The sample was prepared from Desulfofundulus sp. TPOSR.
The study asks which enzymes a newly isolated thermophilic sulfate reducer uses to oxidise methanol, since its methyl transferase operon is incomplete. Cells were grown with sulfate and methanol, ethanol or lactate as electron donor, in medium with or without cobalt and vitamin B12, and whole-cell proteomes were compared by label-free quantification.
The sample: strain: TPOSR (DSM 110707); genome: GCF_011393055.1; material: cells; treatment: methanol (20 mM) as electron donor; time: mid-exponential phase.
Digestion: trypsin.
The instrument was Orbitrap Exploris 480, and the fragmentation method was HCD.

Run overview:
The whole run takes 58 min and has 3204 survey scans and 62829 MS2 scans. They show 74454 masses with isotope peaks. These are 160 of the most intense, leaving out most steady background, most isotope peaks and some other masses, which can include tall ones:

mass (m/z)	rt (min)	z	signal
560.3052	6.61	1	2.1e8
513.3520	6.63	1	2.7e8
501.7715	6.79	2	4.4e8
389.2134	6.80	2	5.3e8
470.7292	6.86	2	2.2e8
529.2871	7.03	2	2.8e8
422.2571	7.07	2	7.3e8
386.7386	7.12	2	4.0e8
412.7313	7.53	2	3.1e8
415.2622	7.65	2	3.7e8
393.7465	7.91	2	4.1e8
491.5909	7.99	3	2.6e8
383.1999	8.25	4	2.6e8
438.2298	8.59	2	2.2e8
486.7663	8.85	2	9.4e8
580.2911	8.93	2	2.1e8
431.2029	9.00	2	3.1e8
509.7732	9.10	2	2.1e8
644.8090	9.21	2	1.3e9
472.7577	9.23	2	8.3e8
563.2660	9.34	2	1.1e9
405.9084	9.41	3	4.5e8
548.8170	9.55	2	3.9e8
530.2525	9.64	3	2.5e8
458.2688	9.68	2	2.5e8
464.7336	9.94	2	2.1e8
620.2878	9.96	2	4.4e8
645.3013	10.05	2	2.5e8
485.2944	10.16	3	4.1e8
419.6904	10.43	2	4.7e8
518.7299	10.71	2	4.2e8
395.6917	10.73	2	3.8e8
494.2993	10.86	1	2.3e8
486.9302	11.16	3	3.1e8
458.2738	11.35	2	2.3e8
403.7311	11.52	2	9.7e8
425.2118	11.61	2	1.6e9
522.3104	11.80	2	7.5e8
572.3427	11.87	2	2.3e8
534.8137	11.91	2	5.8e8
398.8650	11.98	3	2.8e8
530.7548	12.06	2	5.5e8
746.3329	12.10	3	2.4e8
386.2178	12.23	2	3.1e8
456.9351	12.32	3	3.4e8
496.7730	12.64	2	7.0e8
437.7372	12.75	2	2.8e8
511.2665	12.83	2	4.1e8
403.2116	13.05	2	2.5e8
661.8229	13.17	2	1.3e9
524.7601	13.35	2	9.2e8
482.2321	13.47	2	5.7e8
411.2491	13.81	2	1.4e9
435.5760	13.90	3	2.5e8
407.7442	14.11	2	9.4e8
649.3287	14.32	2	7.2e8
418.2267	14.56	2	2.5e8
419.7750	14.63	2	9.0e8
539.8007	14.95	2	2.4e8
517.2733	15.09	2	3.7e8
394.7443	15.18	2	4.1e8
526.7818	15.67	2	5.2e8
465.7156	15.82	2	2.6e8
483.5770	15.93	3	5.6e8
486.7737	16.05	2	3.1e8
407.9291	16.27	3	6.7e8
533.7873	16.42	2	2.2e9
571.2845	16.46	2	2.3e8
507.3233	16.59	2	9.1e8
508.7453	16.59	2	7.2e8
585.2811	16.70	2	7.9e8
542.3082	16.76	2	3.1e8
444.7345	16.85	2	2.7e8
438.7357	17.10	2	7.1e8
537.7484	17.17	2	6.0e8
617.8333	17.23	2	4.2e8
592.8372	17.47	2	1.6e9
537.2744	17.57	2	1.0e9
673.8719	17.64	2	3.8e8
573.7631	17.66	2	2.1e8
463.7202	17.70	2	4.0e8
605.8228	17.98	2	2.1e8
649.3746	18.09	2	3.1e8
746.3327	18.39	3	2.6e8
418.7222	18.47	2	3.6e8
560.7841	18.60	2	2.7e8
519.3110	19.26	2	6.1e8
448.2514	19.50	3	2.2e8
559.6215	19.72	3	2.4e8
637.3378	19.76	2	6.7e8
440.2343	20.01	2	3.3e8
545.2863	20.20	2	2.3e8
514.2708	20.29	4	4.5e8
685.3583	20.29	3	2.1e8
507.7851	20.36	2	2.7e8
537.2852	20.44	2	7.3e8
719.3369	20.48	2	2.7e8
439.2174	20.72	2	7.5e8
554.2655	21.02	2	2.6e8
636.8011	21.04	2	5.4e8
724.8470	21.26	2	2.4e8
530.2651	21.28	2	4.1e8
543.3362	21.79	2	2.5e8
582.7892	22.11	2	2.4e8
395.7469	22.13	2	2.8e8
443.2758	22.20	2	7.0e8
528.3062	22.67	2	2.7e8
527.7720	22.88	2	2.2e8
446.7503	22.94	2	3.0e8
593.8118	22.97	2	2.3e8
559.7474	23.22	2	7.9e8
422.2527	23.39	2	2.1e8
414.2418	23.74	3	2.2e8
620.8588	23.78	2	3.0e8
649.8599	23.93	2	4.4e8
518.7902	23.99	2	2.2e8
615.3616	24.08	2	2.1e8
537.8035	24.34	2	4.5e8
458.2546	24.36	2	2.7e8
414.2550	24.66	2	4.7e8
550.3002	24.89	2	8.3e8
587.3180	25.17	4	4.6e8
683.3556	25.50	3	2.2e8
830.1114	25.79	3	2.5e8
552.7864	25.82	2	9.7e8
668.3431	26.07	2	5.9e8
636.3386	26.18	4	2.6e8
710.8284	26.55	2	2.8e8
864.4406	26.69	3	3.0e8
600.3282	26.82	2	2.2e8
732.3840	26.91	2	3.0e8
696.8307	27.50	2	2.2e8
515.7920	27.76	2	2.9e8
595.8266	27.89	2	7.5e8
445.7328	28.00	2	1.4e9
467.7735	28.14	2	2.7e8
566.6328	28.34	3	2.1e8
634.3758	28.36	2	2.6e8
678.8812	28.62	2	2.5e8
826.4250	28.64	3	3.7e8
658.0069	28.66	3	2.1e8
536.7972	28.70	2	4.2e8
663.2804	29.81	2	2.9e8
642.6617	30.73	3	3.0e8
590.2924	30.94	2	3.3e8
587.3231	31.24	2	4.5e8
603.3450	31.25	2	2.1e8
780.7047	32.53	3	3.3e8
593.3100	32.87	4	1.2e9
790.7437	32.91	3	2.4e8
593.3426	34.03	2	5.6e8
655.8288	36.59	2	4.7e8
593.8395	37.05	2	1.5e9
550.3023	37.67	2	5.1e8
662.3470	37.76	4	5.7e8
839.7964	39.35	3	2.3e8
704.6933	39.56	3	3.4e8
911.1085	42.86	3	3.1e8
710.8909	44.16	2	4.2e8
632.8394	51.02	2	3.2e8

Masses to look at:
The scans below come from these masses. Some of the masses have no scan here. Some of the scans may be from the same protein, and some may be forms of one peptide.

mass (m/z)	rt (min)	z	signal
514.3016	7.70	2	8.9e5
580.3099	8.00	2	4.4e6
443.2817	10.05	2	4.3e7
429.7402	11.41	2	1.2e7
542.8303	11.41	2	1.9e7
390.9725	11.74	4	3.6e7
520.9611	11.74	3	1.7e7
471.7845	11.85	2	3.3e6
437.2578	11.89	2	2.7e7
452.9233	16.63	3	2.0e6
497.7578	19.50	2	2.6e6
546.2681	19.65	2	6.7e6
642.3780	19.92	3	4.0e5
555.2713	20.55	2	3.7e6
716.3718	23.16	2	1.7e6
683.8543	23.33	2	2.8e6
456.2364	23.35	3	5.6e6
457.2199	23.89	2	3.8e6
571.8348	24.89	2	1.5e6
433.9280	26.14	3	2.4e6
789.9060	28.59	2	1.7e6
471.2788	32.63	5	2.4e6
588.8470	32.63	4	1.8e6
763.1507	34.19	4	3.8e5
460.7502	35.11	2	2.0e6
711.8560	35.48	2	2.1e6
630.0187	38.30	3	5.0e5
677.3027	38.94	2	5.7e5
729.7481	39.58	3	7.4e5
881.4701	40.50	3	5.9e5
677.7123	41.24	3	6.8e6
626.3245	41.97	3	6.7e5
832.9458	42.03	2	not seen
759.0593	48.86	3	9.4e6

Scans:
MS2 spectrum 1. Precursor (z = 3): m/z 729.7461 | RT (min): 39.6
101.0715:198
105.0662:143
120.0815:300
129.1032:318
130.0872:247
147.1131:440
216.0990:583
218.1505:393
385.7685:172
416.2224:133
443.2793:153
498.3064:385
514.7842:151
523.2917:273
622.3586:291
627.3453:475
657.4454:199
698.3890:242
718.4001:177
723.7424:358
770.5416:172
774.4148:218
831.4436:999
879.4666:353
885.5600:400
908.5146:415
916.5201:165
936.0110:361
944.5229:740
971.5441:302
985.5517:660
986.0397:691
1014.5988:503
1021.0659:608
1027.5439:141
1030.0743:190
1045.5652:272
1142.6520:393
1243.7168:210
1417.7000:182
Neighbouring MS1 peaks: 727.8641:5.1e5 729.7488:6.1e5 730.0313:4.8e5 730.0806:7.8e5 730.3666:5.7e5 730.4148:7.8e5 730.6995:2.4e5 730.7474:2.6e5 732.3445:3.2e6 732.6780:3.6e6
Best hit: RLIDEFGLTQEDIARLVAK
Confidence in the match: very high
Alternative assignments: none
Annotated peaks:
101.0715: immonium Q
120.0815: immonium F
129.1032: y1-H2O
130.0872: y1-NH3
147.1131: y1
218.1505: y2
385.7685: y7++
416.2224: b7++
443.2793: y8++
498.3064: b4
514.7842: b9-NH3++
523.2917: b9++
622.3586: y11++
627.3453: b5
657.4454: y6
723.7424: prec-H2O+++
774.4148: b6
831.4436: b7
879.4666: b15++
885.5600: y8
936.0110: b16++
944.5229: b8
985.5517: b17++
1014.5988: y9
1021.0659: b18++
1027.5439: b9-H2O
1045.5652: b9
1142.6520: y10
1243.7168: y11
1417.7000: b12

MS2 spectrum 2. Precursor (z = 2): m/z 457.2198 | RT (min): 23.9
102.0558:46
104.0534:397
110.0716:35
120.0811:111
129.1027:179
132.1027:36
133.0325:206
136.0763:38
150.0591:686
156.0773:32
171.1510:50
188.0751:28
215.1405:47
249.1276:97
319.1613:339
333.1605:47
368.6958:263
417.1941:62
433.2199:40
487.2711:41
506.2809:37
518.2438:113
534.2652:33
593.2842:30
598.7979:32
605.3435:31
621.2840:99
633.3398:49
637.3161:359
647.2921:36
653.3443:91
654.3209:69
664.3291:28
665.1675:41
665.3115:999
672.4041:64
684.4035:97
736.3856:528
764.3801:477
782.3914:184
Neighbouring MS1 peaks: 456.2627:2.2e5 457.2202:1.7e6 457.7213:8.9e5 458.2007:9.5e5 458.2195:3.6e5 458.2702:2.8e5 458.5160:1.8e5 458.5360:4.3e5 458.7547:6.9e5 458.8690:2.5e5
Best hit: MERTFVM
Confidence in the match: very high
Alternative assignments: none
Annotated peaks:
102.0558: immonium E
104.0534: immonium M
120.0811: immonium F
150.0591: y1
249.1276: y2
333.1605: b5++
417.1941: b3
518.2438: b4
637.3161: a5
653.3443: y5
665.3115: b5
736.3856: a6
764.3801: b6
782.3914: y6

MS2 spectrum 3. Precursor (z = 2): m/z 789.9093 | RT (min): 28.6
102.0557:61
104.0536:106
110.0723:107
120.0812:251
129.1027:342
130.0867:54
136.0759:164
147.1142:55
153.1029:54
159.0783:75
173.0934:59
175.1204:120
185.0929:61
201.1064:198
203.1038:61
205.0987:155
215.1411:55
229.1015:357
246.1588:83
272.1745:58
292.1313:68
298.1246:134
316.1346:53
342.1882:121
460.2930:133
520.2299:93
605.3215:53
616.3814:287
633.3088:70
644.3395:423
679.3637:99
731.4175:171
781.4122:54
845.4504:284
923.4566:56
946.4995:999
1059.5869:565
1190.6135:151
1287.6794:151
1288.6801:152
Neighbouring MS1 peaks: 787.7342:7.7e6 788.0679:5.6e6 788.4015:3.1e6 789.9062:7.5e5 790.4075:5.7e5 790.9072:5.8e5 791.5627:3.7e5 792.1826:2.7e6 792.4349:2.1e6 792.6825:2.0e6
Best hit: FGSPMITNDGVTIAR
Confidence in the match: very high
Alternative assignments: none
Annotated peaks:
104.0536: immonium M
120.0812: immonium F
175.1204: y1
185.0929: internal SP
201.1064: internal PM-CO
205.0987: b2
215.1411: internal IT
229.1015: internal PM
246.1588: y2
292.1313: b3
298.1246: internal SPM-H2O
316.1346: internal SPM
342.1882: internal PMI
460.2930: y4
520.2299: b5
616.3814: y6
633.3088: b6
644.3395: y12++
731.4175: y7
845.4504: y8
946.4995: y9
1059.5869: y10
1190.6135: y11
1287.6794: y12
1288.6801: y12 isotope

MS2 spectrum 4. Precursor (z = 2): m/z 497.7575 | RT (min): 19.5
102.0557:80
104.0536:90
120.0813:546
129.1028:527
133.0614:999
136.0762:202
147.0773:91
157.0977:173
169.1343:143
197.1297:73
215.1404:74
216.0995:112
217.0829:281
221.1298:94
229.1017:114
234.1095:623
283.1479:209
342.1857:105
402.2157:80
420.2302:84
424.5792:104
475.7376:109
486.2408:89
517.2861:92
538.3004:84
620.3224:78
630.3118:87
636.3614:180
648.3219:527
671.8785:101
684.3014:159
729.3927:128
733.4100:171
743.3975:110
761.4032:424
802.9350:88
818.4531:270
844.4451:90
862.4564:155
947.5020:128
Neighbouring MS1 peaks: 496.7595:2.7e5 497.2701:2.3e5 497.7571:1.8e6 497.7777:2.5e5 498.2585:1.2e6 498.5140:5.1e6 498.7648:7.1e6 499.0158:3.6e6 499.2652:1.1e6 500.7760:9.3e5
Best hit: KFGSPMITN
Confidence in the match: very high
Alternative assignments: none
Annotated peaks:
104.0536: immonium M
120.0813: immonium F
133.0614: y1
197.1297: internal IT-H2O
215.1404: internal IT
216.0995: y2-H2O
217.0829: y2-NH3
229.1017: internal PM
234.1095: y2
342.1857: internal PMI
402.2157: b4-H2O
420.2302: b4
517.2861: b5
620.3224: a6
630.3118: b6-H2O
648.3219: b6
733.4100: a7
743.3975: b7-H2O
761.4032: b7
844.4451: b8-H2O
862.4564: b8

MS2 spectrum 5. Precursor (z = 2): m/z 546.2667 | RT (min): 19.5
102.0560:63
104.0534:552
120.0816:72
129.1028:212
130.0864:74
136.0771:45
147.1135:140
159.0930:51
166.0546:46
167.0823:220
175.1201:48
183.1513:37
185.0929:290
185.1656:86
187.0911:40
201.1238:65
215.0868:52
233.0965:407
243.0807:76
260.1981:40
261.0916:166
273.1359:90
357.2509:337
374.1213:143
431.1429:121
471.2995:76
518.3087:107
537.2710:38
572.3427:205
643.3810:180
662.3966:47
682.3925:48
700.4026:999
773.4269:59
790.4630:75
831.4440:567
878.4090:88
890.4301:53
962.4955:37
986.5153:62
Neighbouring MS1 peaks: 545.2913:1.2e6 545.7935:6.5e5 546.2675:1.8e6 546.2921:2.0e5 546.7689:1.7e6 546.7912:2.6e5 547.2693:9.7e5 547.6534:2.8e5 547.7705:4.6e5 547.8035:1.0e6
Best hit: EMMGATNPLK
Confidence in the match: very high
Alternative assignments: none
Annotated peaks:
102.0560: a1
104.0534: immonium M
129.1028: y1-H2O
130.0864: y1-NH3
147.1135: y1
233.0965: a2
243.0807: b2-H2O
260.1981: y2
261.0916: b2
357.2509: y3
374.1213: b3-H2O
431.1429: b4-H2O
471.2995: y4
572.3427: y5
643.3810: y6
682.3925: y7-H2O
700.4026: y7
831.4440: y8

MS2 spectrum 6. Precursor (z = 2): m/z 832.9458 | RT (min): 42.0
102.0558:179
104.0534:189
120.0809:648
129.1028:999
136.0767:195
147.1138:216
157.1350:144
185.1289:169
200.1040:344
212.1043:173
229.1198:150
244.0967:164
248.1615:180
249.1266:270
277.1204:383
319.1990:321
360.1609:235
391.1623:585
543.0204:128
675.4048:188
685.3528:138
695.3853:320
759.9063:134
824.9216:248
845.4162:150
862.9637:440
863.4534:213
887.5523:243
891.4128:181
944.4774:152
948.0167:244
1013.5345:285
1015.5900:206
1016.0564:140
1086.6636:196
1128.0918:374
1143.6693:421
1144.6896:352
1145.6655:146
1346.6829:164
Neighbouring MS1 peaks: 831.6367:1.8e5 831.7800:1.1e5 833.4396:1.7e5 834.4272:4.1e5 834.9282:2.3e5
Best hit: FENMGAQLVKEVATK
Confidence in the match: very high
Alternative assignments: none
Annotated peaks:
102.0558: immonium E
104.0534: immonium M
120.0809: immonium F
129.1028: y1-H2O
147.1138: y1
248.1615: y2
249.1266: a2
277.1204: b2
319.1990: y3
391.1623: b3
675.4048: y6
887.5523: y8
891.4128: b8
1086.6636: y10
1143.6693: y11
1346.6829: b12

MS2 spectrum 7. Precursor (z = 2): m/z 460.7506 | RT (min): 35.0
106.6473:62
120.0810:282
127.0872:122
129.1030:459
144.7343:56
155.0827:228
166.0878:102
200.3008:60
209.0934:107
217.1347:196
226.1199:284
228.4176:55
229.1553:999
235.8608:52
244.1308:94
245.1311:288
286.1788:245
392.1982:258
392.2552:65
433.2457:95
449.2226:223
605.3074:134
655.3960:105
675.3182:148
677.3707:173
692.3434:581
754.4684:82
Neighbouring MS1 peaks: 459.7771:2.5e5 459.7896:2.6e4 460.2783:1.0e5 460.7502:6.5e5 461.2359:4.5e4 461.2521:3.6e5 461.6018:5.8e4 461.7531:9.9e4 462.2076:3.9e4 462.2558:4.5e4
Best hit: DKPFFGPL
Confidence in the match: high
Alternative assignments: none
Annotated peaks:
120.0810: immonium F
127.0872: internal GP-CO
155.0827: internal GP
217.1347: internal PF-CO
226.1199: b2-H2O
229.1553: y2
244.1308: b2
245.1311: internal PF
286.1788: y3
392.1982: internal PFF
433.2457: y4
449.2226: internal PFFG
675.3182: b6-NH3
677.3707: y6
692.3434: b6

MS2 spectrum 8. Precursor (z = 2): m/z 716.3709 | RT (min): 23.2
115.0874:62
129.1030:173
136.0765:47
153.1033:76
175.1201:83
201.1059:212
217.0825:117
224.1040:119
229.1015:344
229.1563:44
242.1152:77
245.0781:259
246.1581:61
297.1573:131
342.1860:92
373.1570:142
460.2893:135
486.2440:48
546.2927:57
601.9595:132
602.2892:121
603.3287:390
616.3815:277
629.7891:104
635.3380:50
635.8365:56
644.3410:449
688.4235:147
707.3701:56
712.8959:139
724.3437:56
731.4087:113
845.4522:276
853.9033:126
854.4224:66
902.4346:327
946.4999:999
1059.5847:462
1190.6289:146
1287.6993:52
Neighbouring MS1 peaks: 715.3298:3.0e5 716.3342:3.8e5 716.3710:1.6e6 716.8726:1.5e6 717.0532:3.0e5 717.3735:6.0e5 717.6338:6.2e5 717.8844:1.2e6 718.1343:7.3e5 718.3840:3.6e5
Relative to scan 3, the neutral mass is about 147.08 Da lighter. Shared peaks include that scan's y4, y6, y7, y8, y9, y10, y11 and y12++. Moved by the same mass: scan 3's b5 to 373.1570 (b4 here), b6 to 486.2440 (b5 here).
Best hit: GSPMITNDGVTIAR
Confidence in the match: very high
Alternative assignments: none
Annotated peaks:
175.1201: y1
201.1059: internal PM-CO
224.1040: b3-H2O
229.1015: internal PM
242.1152: b3
246.1581: y2
342.1860: internal PMI
373.1570: b4
460.2893: y4
486.2440: b5
616.3815: y6
635.3380: y12-H2O++
635.8365: y12-NH3++
644.3410: y12++
707.3701: prec-H2O++
731.4087: y7
845.4522: y8
946.4999: y9
1059.5847: y10
1190.6289: y11

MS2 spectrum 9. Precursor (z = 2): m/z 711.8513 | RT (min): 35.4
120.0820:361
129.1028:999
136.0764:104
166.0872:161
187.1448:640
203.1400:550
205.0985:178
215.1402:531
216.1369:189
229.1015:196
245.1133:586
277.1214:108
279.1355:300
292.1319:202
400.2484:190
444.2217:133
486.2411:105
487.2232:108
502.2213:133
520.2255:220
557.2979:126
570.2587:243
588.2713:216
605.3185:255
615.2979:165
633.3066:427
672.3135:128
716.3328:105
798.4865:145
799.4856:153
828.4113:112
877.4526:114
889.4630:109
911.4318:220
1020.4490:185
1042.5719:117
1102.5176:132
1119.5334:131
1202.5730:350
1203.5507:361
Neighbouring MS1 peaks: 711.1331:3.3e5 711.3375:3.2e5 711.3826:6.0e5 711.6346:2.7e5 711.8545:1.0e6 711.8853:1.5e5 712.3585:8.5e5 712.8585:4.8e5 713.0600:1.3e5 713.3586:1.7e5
Against scan 3, this peptide measures about 156.12 Da lighter. The peaks in common include scan 3's b2, b3, b5 and b6.
Best hit: FGSPMITNDGVTIA
Confidence in the match: very high
Alternative assignments: none
Annotated peaks:
120.0820: immonium F
203.1400: y2
205.0985: b2
292.1319: b3
502.2213: b5-H2O
520.2255: b5
557.2979: y6-H2O
605.3185: a6
615.2979: b6-H2O
633.3066: b6
672.3135: y7-NH3
1020.4490: b10
1119.5334: b11
1202.5730: b12-H2O
1203.5507: b12-NH3

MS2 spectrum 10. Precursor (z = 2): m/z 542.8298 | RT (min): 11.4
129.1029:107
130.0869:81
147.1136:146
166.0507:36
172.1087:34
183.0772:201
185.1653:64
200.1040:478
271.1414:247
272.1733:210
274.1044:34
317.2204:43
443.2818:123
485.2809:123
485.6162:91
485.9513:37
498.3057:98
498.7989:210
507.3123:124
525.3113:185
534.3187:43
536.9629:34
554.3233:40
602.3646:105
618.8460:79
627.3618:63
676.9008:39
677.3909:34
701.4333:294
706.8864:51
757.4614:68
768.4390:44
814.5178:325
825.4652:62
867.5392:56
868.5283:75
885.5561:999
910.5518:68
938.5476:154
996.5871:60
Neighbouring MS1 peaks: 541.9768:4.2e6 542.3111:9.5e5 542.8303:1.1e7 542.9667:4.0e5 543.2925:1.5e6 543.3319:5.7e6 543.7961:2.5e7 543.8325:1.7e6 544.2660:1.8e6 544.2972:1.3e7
Best hit: AQAIVREGLK
Confidence in the match: very high
Alternative assignments: none
Annotated peaks:
129.1029: y1-H2O
130.0869: y1-NH3
147.1136: y1
172.1087: a2
183.0772: b2-NH3
200.1040: b2
271.1414: b3
317.2204: y3
443.2818: y8++
498.3057: y9-H2O++
498.7989: y9-NH3++
507.3123: y9++
534.3187: prec-NH3++
602.3646: y5
701.4333: y6
768.4390: b7
814.5178: y7
825.4652: b8
867.5392: y8-H2O
868.5283: y8-NH3
885.5561: y8
910.5518: a9
938.5476: b9
996.5871: y9-NH3

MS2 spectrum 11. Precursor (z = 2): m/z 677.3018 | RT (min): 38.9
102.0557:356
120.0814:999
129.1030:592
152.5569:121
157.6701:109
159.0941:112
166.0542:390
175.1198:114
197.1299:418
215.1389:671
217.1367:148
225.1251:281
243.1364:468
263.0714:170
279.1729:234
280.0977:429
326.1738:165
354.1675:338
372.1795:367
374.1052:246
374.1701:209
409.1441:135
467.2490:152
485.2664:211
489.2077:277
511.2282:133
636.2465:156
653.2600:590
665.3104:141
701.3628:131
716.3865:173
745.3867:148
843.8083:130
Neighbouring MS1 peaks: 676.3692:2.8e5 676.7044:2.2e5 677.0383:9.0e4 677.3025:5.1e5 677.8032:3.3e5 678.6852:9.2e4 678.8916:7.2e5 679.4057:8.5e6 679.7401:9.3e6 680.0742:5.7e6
Best hit: EIELTDPFENM[Oxidation]
Confidence in the match: very high
Alternative assignments: none
Annotated peaks:
102.0557: a1
120.0814: immonium F
166.0542: y1
215.1389: a2
225.1251: b2-H2O
243.1364: b2
263.0714: y2-NH3
280.0977: y2
354.1675: b3-H2O
372.1795: b3
409.1441: y3
467.2490: b4-H2O
485.2664: b4
636.2465: y5-NH3
653.2600: y5

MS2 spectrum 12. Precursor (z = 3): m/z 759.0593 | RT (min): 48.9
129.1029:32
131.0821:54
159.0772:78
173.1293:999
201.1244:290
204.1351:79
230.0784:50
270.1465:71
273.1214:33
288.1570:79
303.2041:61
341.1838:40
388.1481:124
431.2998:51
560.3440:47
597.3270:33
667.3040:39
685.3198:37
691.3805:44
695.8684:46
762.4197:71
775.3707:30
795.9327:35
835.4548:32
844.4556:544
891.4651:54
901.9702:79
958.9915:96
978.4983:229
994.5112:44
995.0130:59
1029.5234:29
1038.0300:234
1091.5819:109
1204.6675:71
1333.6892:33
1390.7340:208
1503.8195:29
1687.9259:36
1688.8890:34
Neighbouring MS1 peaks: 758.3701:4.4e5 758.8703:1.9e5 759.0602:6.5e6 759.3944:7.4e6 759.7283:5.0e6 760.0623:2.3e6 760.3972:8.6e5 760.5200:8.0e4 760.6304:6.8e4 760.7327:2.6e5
Best hit: SISANDPSIGELISEAMEKVGK
Confidence in the match: very high
Alternative assignments: none
Annotated peaks:
129.1029: y1-H2O
131.0821: internal SA-CO
159.0772: internal SA
173.1293: a2
201.1244: b2
204.1351: y2
230.0784: internal ND
270.1465: b3-H2O
273.1214: internal SAN
288.1570: b3
303.2041: y3
341.1838: b4-H2O
388.1481: internal SAND
431.2998: y4
560.3440: y5
597.3270: internal PSIGEL
667.3040: b7-H2O
685.3198: b7
691.3805: y6
695.8684: y13++
762.4197: y7
795.9327: y15++
835.4548: y16-H2O++
844.4556: y16++
891.4651: y8
901.9702: y17++
958.9915: y18++
978.4983: y9
994.5112: y19++
995.0130: y19++ isotope
1038.0300: y20++
1091.5819: y10
1204.6675: y11
1390.7340: y13
1503.8195: y14

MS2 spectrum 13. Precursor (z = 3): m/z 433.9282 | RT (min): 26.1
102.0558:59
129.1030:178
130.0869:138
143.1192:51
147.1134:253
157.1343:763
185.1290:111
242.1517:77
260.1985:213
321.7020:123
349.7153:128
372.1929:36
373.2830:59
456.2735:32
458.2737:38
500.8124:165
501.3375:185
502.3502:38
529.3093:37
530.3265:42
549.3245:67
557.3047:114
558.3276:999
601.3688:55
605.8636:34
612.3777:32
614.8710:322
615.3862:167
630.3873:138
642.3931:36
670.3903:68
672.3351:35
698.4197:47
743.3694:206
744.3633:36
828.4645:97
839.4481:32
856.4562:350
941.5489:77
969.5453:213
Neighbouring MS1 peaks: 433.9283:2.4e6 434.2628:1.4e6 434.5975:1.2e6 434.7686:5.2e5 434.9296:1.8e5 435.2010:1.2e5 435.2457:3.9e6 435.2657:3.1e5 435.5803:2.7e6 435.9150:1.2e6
Best hit: AIDRTLEGALLK
Confidence in the match: very high
Alternative assignments: none
Annotated peaks:
102.0558: immonium E
129.1030: y1-H2O
130.0869: y1-NH3
147.1134: y1
157.1343: a2
185.1290: b2
242.1517: internal GAL
260.1985: y2
373.2830: y3
500.8124: y9++
501.3375: y5
529.3093: a5
549.3245: y10-H2O++
557.3047: b5
558.3276: y10++
605.8636: y11-H2O++
612.3777: y6-H2O
614.8710: y11++
630.3873: y6
642.3931: a6
670.3903: b6
828.4645: a8
856.4562: b8

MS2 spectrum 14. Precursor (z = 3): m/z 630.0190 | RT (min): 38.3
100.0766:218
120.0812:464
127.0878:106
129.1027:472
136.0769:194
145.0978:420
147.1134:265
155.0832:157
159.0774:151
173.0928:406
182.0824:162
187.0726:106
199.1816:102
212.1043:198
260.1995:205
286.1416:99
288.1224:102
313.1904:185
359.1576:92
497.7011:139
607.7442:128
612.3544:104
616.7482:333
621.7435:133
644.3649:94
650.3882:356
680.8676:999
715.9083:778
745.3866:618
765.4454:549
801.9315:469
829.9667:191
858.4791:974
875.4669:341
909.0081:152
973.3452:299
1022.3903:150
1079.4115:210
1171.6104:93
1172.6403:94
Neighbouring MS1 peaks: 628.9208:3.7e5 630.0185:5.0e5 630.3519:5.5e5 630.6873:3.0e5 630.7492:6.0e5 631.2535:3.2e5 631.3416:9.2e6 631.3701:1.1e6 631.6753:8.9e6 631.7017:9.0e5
Relative to scan 13, the neutral mass is about 588.27 Da heavier. Shared peaks include that scan's y1 and y2. Moved by the same mass, divided by the ion's charge: scan 13's y11++ to 909.0081 (y17++ here).
Best hit: ATGEVMAIDRTLEGALLK
Confidence in the match: high
Alternative assignments: none
Annotated peaks:
129.1027: y1-H2O
145.0978: a2
147.1134: y1
155.0832: b2-H2O
159.0774: internal TG
173.0928: b2
187.0726: internal GE
212.1043: b3-H2O
260.1995: y2
286.1416: internal GEV
288.1224: internal TGE
359.1576: b4
650.3882: y12++
715.9083: y13++
765.4454: y14++
829.9667: y15++
858.4791: y16++
909.0081: y17++

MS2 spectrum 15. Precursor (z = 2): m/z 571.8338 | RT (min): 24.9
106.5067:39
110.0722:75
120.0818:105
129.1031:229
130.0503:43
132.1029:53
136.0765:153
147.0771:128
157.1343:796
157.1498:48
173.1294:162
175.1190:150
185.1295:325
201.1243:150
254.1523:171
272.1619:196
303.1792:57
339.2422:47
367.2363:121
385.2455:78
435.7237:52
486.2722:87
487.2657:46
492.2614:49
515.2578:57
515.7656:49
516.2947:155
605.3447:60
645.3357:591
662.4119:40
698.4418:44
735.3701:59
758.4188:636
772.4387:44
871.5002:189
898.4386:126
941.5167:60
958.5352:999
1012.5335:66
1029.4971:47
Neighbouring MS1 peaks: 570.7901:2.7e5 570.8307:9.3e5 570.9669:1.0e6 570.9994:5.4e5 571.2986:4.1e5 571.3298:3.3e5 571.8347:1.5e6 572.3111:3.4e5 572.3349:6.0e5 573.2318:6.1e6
Best hit: AISLIENVQR
Confidence in the match: very high
Alternative assignments: none
Annotated peaks:
157.1343: a2
173.1294: internal IS-CO
175.1190: y1
185.1295: b2
201.1243: internal IS
254.1523: b3-H2O
272.1619: b3
303.1792: y2
367.2363: b4-H2O
385.2455: b4
516.2947: y4
645.3357: y5
758.4188: y6
871.5002: y7
941.5167: y8-NH3
958.5352: y8

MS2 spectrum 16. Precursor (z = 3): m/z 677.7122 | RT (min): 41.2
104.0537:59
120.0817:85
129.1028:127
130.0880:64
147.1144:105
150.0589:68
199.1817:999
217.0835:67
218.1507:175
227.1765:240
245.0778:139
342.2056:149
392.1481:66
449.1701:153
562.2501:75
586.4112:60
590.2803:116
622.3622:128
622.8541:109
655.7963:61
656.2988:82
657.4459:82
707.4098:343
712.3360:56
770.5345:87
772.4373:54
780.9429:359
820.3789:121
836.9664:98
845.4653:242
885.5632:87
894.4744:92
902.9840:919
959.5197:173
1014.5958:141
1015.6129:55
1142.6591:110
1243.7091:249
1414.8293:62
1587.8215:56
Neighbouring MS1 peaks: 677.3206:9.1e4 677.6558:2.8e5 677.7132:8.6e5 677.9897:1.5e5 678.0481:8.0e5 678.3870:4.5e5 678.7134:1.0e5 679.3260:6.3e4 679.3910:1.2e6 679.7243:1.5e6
Relative to scan 1, this peptide measures about 156.10 Da lighter. The peaks in common include that scan's y1, y2, y6, y8, y9, y10, y11 and y11++. Shifted by that mass: that scan's b4 to 342.2056 (b3 here).
Best hit: LIDEFGLTQEDIARLVAK
Confidence in the match: very high
Alternative assignments: none
Annotated peaks:
120.0817: immonium F
129.1028: y1-H2O
130.0880: y1-NH3
147.1144: y1
199.1817: a2
217.0835: internal DE-CO
218.1507: y2
227.1765: b2
245.0778: internal DE
342.2056: b3
392.1481: internal DEF
449.1701: internal DEFG
586.4112: y5
622.3622: y11++
657.4459: y6
707.4098: y13++
770.5345: y7
772.4373: y14-NH3++
780.9429: y14++
836.9664: y15-NH3++
845.4653: y15++
885.5632: y8
894.4744: y16-NH3++
902.9840: y16++
959.5197: y17++
1014.5958: y9
1142.6591: y10
1243.7091: y11

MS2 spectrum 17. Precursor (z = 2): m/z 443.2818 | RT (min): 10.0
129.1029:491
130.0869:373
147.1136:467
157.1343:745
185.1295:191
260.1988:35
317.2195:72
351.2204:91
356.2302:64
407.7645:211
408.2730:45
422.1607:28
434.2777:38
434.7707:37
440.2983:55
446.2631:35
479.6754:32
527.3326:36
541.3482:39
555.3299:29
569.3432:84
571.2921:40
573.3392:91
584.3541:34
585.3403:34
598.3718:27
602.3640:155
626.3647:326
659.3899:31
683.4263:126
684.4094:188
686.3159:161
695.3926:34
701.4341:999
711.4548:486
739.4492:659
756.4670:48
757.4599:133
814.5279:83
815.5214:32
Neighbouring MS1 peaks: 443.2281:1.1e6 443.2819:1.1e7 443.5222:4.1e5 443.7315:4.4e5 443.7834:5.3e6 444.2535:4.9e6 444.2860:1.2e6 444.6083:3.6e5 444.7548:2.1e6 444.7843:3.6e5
Compared with scan 10, this peptide measures about 199.10 Da lighter. The peaks in common include scan 10's y1, y3, y5 and y6. Moved by the same mass, divided by the ion's charge: that scan's b7 to 569.3432 (b5 here), b8 to 626.3647 (b6 here), b9 to 739.4492 (b7 here), y9++ to 407.7645 (y7++ here).
Best hit: AIVREGLK
Confidence in the match: very high
Alternative assignments: none
Annotated peaks:
129.1029: y1-H2O
130.0869: y1-NH3
147.1136: y1
157.1343: a2
185.1295: b2
260.1988: y2
317.2195: y3
351.2204: y6++
407.7645: y7++
434.2777: prec-H2O++
434.7707: prec-NH3++
440.2983: b4
446.2631: y4
541.3482: a5
569.3432: b5
584.3541: y5-H2O
585.3403: y5-NH3
598.3718: a6
602.3640: y5
626.3647: b6
683.4263: y6-H2O
684.4094: y6-NH3
701.4341: y6
711.4548: a7
739.4492: b7

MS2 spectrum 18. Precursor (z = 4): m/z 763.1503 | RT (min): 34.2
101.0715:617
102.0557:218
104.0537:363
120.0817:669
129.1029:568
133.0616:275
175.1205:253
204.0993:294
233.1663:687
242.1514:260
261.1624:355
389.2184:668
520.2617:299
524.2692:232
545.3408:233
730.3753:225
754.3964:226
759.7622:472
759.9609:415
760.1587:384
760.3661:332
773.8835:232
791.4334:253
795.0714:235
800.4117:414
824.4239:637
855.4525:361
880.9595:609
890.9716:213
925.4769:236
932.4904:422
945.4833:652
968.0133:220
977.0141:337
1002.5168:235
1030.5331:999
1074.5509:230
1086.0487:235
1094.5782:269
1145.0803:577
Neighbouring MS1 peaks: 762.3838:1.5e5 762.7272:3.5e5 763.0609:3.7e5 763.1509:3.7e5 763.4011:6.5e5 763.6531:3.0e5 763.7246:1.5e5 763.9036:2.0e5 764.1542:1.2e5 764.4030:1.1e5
Best hit: FLQMIQTQGLELTESQKADVEDLEKR
Confidence in the match: very high
Alternative assignments: none
Annotated peaks:
101.0715: immonium Q
102.0557: immonium E
104.0537: immonium M
120.0817: immonium F
175.1205: y1
233.1663: a2
242.1514: internal LQ
261.1624: b2
389.2184: b3
520.2617: b4
545.3408: y4
773.8835: y13++
824.4239: y14++
880.9595: y15++
945.4833: y16++
1030.5331: y18++
1074.5509: y9
1086.0487: y19-NH3++
1094.5782: y19++
1145.0803: y20++

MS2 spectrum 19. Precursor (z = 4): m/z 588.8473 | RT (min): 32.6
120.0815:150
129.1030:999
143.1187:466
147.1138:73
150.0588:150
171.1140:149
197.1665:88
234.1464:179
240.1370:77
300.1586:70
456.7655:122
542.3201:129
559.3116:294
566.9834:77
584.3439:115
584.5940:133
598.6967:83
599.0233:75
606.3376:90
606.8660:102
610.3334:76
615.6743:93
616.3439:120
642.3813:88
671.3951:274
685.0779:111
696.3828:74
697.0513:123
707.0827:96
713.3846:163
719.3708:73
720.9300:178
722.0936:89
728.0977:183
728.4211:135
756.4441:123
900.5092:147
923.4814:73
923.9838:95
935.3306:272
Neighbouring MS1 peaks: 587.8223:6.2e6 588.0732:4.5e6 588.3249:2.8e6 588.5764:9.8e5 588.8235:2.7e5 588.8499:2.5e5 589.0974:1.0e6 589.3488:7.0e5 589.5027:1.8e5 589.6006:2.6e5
Best hit: GIEKAVDKAVEAIKAAAKPVESK
Confidence in the match: very high
Alternative assignments: none
Annotated peaks:
129.1030: y1-H2O
143.1187: a2
147.1138: y1
171.1140: b2
234.1464: y2
300.1586: b3
456.7655: b9++
559.3116: y5
584.3439: prec-H2O++++
584.5940: prec-NH3++++
598.6967: b18+++
606.3376: b12++
606.8660: y12++
642.3813: y19+++
671.3951: y13++
685.0779: y20+++
707.0827: b21+++
713.3846: b7
720.9300: y14++
728.0977: y21+++
756.4441: y15++
900.5092: y9

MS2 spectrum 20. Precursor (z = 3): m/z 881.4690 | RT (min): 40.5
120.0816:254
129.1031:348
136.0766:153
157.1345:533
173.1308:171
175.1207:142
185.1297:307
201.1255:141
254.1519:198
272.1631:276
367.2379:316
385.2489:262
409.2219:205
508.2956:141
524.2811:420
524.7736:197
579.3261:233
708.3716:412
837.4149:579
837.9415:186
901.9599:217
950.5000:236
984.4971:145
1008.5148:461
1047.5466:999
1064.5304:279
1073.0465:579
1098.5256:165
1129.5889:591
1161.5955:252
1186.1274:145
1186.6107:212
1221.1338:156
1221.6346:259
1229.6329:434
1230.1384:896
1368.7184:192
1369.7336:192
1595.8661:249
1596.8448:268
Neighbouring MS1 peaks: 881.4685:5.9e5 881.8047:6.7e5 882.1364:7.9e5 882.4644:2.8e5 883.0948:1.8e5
Compared with scan 15, this peptide measures about 1499.73 Da heavier. The peaks in common include scan 15's b2, b3, b4 and y1.
Best hit: AISLIENVQREDLNPLEEAVAYR
Confidence in the match: very high
Alternative assignments: none
Annotated peaks:
136.0766: immonium Y
157.1345: a2
173.1308: internal IS-CO
175.1207: y1
185.1297: b2
201.1255: internal IS
254.1519: b3-H2O
272.1631: b3
367.2379: b4-H2O
385.2489: b4
409.2219: y3
508.2956: y4
524.2811: y9++
579.3261: y5
708.3716: y6
837.4149: y7
837.9415: y14++
901.9599: y15++
950.5000: y8
1008.5148: y17++
1047.5466: y9
1064.5304: y18-NH3++
1073.0465: y18++
1129.5889: y19++
1161.5955: y10
1186.1274: y20++
1221.1338: y21-NH3++
1221.6346: y21-NH3++ isotope
1229.6329: y21++
1230.1384: y21++ isotope
1368.7184: b12
1369.7336: b12 isotope
1595.8661: b14

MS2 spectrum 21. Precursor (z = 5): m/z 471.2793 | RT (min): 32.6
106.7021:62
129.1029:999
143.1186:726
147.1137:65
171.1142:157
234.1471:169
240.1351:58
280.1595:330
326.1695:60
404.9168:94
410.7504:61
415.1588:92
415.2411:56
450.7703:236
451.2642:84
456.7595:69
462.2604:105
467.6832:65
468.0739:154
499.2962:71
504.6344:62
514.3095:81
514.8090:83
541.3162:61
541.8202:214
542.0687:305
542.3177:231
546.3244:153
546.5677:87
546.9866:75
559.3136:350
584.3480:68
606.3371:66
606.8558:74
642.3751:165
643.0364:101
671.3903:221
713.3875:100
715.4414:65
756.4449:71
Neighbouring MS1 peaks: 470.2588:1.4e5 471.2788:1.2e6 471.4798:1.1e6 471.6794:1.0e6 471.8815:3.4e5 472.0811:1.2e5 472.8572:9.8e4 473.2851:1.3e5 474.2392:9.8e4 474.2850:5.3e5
The same neutral mass as scan 19, at another charge and at about the same time. Recurring here: scan 19's b9++, b12++, y1, y2, y5, y13++, y15++ and y19+++.
Best hit: GIEKAVDKAVEAIKAAAKPVESK
Confidence in the match: very high
Alternative assignments: none
Annotated peaks:
129.1029: y1-H2O
143.1186: a2
147.1137: y1
171.1142: b2
234.1471: y2
280.1595: y5++
404.9168: y12+++
415.2411: y8++
450.7703: y9++
456.7595: b9++
462.2604: y4
467.6832: prec-H2O^5
499.2962: b5
504.6344: y15+++
514.8090: y10++
559.3136: y5
606.3371: b12++
642.3751: y19+++
671.3903: y13++
713.3875: b7
756.4449: y15++

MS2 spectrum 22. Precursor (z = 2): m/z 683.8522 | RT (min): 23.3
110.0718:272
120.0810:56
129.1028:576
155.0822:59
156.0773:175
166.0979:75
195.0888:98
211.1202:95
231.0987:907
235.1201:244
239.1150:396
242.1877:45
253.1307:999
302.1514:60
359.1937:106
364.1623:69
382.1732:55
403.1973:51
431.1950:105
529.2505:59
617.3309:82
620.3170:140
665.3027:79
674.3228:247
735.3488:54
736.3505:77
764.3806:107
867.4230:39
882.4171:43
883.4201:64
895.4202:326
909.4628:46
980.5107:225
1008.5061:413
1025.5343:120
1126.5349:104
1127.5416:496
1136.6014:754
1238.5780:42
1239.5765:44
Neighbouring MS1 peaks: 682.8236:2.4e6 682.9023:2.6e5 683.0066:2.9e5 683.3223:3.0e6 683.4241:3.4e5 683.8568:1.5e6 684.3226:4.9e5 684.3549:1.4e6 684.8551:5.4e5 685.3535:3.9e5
Best hit: MERTFVMIKPD
Confidence in the match: very high
Alternative assignments: none
Annotated peaks:
120.0810: immonium F
231.0987: y2
359.1937: y3
617.3309: b10++
764.3806: b6
867.4230: a7
895.4202: b7
980.5107: a8
1008.5061: b8
1136.6014: b9

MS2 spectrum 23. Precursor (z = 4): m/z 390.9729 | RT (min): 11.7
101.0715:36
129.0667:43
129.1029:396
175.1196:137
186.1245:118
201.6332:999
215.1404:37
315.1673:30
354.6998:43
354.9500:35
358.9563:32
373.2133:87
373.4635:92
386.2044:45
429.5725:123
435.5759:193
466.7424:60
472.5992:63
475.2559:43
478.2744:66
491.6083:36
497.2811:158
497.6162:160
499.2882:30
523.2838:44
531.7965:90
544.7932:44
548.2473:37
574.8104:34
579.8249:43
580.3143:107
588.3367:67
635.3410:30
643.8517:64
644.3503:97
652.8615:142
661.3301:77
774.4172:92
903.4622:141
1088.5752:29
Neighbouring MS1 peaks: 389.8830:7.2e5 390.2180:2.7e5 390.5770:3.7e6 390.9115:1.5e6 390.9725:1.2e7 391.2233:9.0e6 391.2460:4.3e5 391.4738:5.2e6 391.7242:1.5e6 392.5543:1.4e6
Best hit: AGKEIIFREDARR
Confidence in the match: very high
Alternative assignments: none
Annotated peaks:
101.0715: a2
129.0667: b2
175.1196: y1
186.1245: internal GK
201.6332: y3++
315.1673: internal GKE
358.9563: y11++++
373.2133: y12++++
373.4635: y12++++ isotope
386.2044: b4
435.5759: y10+++
466.7424: y7-NH3++
475.2559: y7++
478.2744: y11+++
497.2811: y12+++
497.6162: y12+++ isotope
499.2882: b5
523.2838: y8-NH3++
531.7965: y8++
548.2473: internal FRED
579.8249: y9-NH3++
580.3143: b10++
588.3367: y9++
643.8517: y10-H2O++
644.3503: y10-NH3++
652.8615: y10++

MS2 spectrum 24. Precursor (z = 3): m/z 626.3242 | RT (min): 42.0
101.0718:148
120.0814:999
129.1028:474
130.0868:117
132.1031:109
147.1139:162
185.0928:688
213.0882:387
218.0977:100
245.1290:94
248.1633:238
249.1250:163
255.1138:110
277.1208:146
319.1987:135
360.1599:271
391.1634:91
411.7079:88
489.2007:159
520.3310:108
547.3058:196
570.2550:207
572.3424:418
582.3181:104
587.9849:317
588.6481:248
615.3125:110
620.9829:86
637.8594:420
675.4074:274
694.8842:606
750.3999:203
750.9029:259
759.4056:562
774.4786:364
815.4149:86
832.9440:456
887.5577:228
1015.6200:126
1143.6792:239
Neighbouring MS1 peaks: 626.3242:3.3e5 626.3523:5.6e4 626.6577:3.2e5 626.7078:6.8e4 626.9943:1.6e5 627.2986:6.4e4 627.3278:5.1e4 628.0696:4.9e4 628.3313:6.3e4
Against scan 6, this peptide measures about 212.07 Da heavier. Shared peaks include scan 6's y1, y2, y3, y6, y8 and y11. Shifted by that mass: scan 6's b2 to 489.2007 (b4 here).
Best hit: DPFENMGAQLVKEVATK
Confidence in the match: very high
Alternative assignments: none
Annotated peaks:
101.0718: immonium Q
120.0814: immonium F
129.1028: y1-H2O
130.0868: y1-NH3
147.1139: y1
185.0928: a2
213.0882: b2
245.1290: internal PF
248.1633: y2
249.1250: internal FE-CO
277.1208: internal FE
319.1987: y3
360.1599: b3
391.1634: internal FEN
489.2007: b4
547.3058: y5
572.3424: y11++
587.9849: y16+++
637.8594: y12++
675.4074: y6
694.8842: y13++
750.3999: y14-H2O++
750.9029: y14-NH3++
759.4056: y14++
774.4786: y7
815.4149: b15++
832.9440: y15++
887.5577: y8
1015.6200: y9
1143.6792: y11

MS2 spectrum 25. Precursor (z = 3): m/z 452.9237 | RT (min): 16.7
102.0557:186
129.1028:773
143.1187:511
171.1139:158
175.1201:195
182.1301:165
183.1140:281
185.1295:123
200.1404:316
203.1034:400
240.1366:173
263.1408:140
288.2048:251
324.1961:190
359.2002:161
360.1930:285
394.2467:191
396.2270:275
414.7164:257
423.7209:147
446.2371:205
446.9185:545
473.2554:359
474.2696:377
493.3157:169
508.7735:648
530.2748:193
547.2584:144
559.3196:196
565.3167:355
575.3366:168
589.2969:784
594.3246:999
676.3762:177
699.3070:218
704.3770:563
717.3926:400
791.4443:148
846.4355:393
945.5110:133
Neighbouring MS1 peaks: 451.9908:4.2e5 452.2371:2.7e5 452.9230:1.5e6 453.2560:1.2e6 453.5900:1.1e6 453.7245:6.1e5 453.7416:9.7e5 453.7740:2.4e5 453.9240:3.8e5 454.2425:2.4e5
Best hit: QVLAVEKDGELR
Confidence in the match: very high
Alternative assignments: none
Annotated peaks:
102.0557: immonium E
143.1187: internal AV-CO
171.1139: internal AV
175.1201: y1
185.1295: internal LA
200.1404: a2
288.2048: y2
324.1961: b3-NH3
359.2002: y6++
394.2467: b4-H2O
414.7164: y7-H2O++
423.7209: y7++
446.9185: prec-H2O+++
473.2554: y8++
474.2696: y4
493.3157: b5-H2O
508.7735: y9++
565.3167: y10++
589.2969: y5
717.3926: y6
846.4355: y7
945.5110: y8

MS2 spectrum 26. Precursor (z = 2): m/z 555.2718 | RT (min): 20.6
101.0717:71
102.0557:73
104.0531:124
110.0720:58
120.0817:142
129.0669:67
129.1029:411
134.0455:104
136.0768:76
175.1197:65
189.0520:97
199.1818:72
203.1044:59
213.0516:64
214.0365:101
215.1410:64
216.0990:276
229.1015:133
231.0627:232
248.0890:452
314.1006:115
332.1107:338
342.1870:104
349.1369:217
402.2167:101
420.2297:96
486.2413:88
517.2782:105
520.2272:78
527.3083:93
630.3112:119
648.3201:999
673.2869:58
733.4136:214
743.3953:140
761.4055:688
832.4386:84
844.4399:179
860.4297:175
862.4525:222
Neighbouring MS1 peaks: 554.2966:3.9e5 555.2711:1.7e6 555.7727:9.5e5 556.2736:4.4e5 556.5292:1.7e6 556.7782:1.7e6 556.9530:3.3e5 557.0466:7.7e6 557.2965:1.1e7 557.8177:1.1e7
Relative to scan 4, this peptide measures about 115.03 Da heavier. Recurring here: that scan's b4, b5, b6, b7 and b8. Shifted by that mass: scan 4's y1 to 248.0890 (y2 here), y2 to 349.1369 (y3 here).
Best hit: KFGSPMITND
Confidence in the match: very high
Alternative assignments: none
Annotated peaks:
104.0531: immonium M
120.0817: immonium F
134.0455: y1
215.1410: internal IT
216.0990: internal TN
229.1015: internal PM
231.0627: y2-NH3
248.0890: y2
332.1107: y3-NH3
342.1870: internal PMI
349.1369: y3
402.2167: b4-H2O
420.2297: b4
517.2782: b5
630.3112: b6-H2O
648.3201: b6
673.2869: y6-NH3
733.4136: a7
743.3953: b7-H2O
761.4055: b7
844.4399: b8-H2O
862.4525: b8

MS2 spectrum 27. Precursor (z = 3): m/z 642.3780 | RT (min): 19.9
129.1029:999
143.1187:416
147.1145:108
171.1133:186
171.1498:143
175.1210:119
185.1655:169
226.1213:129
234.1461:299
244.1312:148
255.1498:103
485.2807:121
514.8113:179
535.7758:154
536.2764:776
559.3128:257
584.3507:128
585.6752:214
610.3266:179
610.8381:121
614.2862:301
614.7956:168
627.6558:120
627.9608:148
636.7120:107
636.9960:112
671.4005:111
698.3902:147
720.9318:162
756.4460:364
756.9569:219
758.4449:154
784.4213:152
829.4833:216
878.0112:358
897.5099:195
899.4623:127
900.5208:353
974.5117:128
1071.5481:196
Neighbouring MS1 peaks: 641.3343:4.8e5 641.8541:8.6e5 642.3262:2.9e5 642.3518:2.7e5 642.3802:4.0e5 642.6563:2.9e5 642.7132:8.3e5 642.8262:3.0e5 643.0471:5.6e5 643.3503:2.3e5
Against scan 19, the neutral mass is about 427.25 Da lighter. The peaks in common include that scan's y1, y2, y5, y9, y13++, y14++ and y15++. Moved by the same mass, divided by the ion's charge: that scan's y21+++ to 585.6752 (y17+++ here).
Best hit: AVDKAVEAIKAAAKPVESK
Confidence in the match: very high
Alternative assignments: none
Annotated peaks:
129.1029: y1-H2O
143.1187: a2
147.1145: y1
171.1133: b2
234.1461: y2
244.1312: internal DK
485.2807: b5
514.8113: y10++
559.3128: y5
584.3507: b6
585.6752: y17+++
636.7120: prec-NH3+++
671.4005: y13++
720.9318: y14++
756.4460: y15++
758.4449: y7
784.4213: b8
829.4833: y8
878.0112: y17++
897.5099: b9
900.5208: y9

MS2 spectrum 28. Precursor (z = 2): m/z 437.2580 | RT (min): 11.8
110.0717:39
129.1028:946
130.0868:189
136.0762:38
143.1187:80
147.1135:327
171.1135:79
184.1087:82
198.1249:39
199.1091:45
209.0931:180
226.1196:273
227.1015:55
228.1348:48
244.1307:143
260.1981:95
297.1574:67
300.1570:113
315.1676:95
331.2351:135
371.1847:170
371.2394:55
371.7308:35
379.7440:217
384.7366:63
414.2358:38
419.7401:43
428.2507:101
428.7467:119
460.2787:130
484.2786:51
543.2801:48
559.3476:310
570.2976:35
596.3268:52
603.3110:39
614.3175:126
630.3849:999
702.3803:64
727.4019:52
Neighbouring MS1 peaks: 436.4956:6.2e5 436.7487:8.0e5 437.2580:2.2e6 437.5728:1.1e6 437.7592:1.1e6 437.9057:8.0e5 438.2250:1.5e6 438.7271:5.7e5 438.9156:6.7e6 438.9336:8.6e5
Best hit: DKAVEAIK
Confidence in the match: very high
Alternative assignments: none
Annotated peaks:
129.1028: y1-H2O
130.0868: y1-NH3
143.1187: internal AV-CO
147.1135: y1
171.1135: internal AV
199.1091: b4-NH3++
226.1196: b2-H2O
227.1015: b2-NH3
244.1307: b2
260.1981: y2
297.1574: b3-H2O
300.1570: internal AVE
315.1676: b3
331.2351: y3
379.7440: y7++
414.2358: b4
428.2507: prec-H2O++
428.7467: prec-NH3++
460.2787: y4
543.2801: b5
559.3476: y5
614.3175: b6
630.3849: y6
727.4019: b7

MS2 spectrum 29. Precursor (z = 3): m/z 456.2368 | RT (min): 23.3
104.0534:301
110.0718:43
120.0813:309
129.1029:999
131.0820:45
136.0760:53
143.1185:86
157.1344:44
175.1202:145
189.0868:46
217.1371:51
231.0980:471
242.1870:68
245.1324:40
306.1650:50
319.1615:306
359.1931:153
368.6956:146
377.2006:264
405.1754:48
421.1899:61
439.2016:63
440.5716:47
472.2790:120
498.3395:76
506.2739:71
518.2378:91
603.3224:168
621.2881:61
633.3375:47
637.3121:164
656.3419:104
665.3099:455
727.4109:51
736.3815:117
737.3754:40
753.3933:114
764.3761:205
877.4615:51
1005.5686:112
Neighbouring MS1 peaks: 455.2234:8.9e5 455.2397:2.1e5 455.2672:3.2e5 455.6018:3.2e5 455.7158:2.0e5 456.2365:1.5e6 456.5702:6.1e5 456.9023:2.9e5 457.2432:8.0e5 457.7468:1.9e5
Same neutral mass as scan 22, at another charge and at about the same time. Shared peaks include that scan's b6, y2 and y3.
Best hit: MERTFVMIKPD
Confidence in the match: very high
Alternative assignments: none
Annotated peaks:
104.0534: immonium M
120.0813: immonium F
231.0980: y2
359.1931: y3
439.2016: b7-H2O++
472.2790: y4
518.2378: b4
603.3224: y5
637.3121: a5
665.3099: b5
736.3815: a6
764.3761: b6

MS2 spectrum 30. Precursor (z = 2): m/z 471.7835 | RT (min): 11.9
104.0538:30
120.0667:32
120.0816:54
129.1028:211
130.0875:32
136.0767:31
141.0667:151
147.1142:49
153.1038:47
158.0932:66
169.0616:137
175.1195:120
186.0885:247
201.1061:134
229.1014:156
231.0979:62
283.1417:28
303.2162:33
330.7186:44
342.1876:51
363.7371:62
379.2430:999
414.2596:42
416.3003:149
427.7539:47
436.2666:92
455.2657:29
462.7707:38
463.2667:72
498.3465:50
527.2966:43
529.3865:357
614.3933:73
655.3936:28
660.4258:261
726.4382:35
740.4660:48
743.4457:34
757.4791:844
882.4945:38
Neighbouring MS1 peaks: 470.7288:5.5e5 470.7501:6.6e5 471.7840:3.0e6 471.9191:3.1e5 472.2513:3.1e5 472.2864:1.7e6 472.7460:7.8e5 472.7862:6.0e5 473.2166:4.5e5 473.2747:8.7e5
Best hit: ANPMIIKR
Confidence in the match: very high
Alternative assignments: none
Annotated peaks:
104.0538: immonium M
158.0932: a2
169.0616: b2-NH3
175.1195: y1
186.0885: b2
201.1061: internal PM-CO
229.1014: internal PM
283.1417: b3
303.2162: y2
330.7186: y5++
342.1876: internal PMI
379.2430: y6++
416.3003: y3
427.7539: y7-NH3++
436.2666: y7++
463.2667: prec-NH3++
529.3865: y4
660.4258: y5
757.4791: y6

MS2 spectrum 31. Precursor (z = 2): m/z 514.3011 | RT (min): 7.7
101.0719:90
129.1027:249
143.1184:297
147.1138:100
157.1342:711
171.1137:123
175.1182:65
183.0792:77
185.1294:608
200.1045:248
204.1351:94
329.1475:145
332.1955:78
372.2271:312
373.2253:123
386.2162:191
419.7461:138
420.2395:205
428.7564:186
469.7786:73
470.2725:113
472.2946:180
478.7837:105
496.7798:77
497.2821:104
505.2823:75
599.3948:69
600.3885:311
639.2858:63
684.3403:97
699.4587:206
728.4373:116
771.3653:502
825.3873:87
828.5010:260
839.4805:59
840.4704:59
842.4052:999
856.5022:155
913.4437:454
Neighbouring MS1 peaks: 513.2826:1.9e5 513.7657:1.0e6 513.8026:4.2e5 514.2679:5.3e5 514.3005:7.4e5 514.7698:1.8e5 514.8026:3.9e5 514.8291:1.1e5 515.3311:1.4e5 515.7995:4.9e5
Best hit: AQEVKVTPR
Confidence in the match: very high
Alternative assignments: none
Annotated peaks:
101.0719: immonium Q
175.1182: y1
183.0792: b2-NH3
200.1045: b2
329.1475: b3
373.2253: y3
469.7786: y8-H2O++
470.2725: y8-NH3++
472.2946: y4
478.7837: y8++
600.3885: y5
699.4587: y6
828.5010: y7

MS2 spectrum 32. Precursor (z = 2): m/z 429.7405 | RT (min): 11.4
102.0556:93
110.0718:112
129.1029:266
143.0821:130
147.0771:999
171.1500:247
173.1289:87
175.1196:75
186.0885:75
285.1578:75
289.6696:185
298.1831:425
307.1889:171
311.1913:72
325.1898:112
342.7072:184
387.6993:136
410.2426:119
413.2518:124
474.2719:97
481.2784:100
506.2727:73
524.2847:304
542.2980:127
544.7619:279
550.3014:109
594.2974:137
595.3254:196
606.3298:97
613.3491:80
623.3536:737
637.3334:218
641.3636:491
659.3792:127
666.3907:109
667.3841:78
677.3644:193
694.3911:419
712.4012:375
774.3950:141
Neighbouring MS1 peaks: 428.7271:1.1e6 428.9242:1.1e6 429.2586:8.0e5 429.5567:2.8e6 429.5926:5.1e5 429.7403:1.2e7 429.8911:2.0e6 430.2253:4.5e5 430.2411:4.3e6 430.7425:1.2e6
Best hit: EGLKNVAAG
Confidence in the match: moderate
Alternative assignments: none
Annotated peaks:
102.0556: a1
143.0821: internal AA
147.0771: y2
285.1578: internal NVA
410.2426: b4-H2O
413.2518: internal GLKN
524.2847: b5-H2O
542.2980: b5
623.3536: b6-H2O
641.3636: b6
694.3911: b7-H2O
712.4012: b7

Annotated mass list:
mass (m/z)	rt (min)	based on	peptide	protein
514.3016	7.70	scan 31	AQEVKVTPR	murE
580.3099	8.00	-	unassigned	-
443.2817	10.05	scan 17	AIVREGLK	groEL
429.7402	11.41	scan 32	EGLKNVAAG (uncertain)	groEL, if the peptide is right
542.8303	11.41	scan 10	AQAIVREGLK	groEL
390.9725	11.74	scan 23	AGKEIIFREDARR	groEL
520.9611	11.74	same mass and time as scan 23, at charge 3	AGKEIIFREDARR	groEL
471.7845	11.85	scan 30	ANPMIIKR	groEL
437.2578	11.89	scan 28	DKAVEAIK	groEL
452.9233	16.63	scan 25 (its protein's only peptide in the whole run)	QVLAVEKDGELR	rplU (rests on one peptide)
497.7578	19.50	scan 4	KFGSPMITN	groEL
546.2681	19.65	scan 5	EMMGATNPLK	ndk
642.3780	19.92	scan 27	AVDKAVEAIKAAAKPVESK	groEL
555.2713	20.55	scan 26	KFGSPMITND	groEL
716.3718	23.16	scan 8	GSPMITNDGVTIAR	groEL
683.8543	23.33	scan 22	MERTFVMIKPD	ndk
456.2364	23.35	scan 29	MERTFVMIKPD	ndk
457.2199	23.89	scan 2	MERTFVM	ndk
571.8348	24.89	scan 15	AISLIENVQR	Chromosome partitioning protein, ParB family (A0A1M6D2E4)
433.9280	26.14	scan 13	AIDRTLEGALLK	carB
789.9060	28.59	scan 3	FGSPMITNDGVTIAR	groEL
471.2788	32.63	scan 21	GIEKAVDKAVEAIKAAAKPVESK	groEL
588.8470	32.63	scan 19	GIEKAVDKAVEAIKAAAKPVESK	groEL
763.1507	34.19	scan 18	FLQMIQTQGLELTESQKADVEDLEKR	Cell fate regulator YlbF, YheA/YmcA/DUF963 family (Controls sporulation, competence, biofilm development) (A0A1M6BMU0)
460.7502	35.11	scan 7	DKPFFGPL	ndk
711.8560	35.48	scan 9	FGSPMITNDGVTIA	groEL
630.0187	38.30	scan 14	ATGEVMAIDRTLEGALLK	carB
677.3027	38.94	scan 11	EIELTDPFENM[Oxidation]	groEL
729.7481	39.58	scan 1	RLIDEFGLTQEDIARLVAK	Chromosome partitioning protein, ParB family (A0A1M6D2E4)
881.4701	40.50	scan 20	AISLIENVQREDLNPLEEAVAYR	Chromosome partitioning protein, ParB family (A0A1M6D2E4)
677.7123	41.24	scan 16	LIDEFGLTQEDIARLVAK	Chromosome partitioning protein, ParB family (A0A1M6D2E4)
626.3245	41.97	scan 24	DPFENMGAQLVKEVATK	groEL
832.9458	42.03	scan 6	FENMGAQLVKEVATK	groEL
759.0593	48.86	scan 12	SISANDPSIGELISEAMEKVGK	groEL

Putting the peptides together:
- Scans 1, 15, 16 and 20: 4 peptides of Chromosome partitioning protein, ParB family (SAMN02745219_00801, A0A1M6D2E4, Desulfofundulus thermosubterraneus). These scans cover residues 110-151 of its 291 residues.
- Scans 2, 5, 7, 22 and 29: 4 peptides of Nucleoside diphosphate kinase (ndk, A0A1M6DXY8, Desulfofundulus thermosubterraneus). These scans cover residues 1-11, 54-61 and 86-95 of its 149 residues.
- Scans 3, 4, 6, 8, 9, 10, 11, 12, 17, 19, 21, 23, 24, 26, 27, 28 and 30: 16 peptides of Chaperonin GroEL (groEL, A0A1M6E6S5, Desulfofundulus thermosubterraneus). These scans cover residues 2-14, 43-80, 96-105, 111-141 and 149-170 of its 539 residues. Scan 32 may belong here too.
- Scans 13 and 14: 2 peptides of Carbamoyl phosphate synthase large chain (carB, A0A1M6BTE4, Desulfofundulus thermosubterraneus). These scans cover residues 376-393 of its 1071 residues.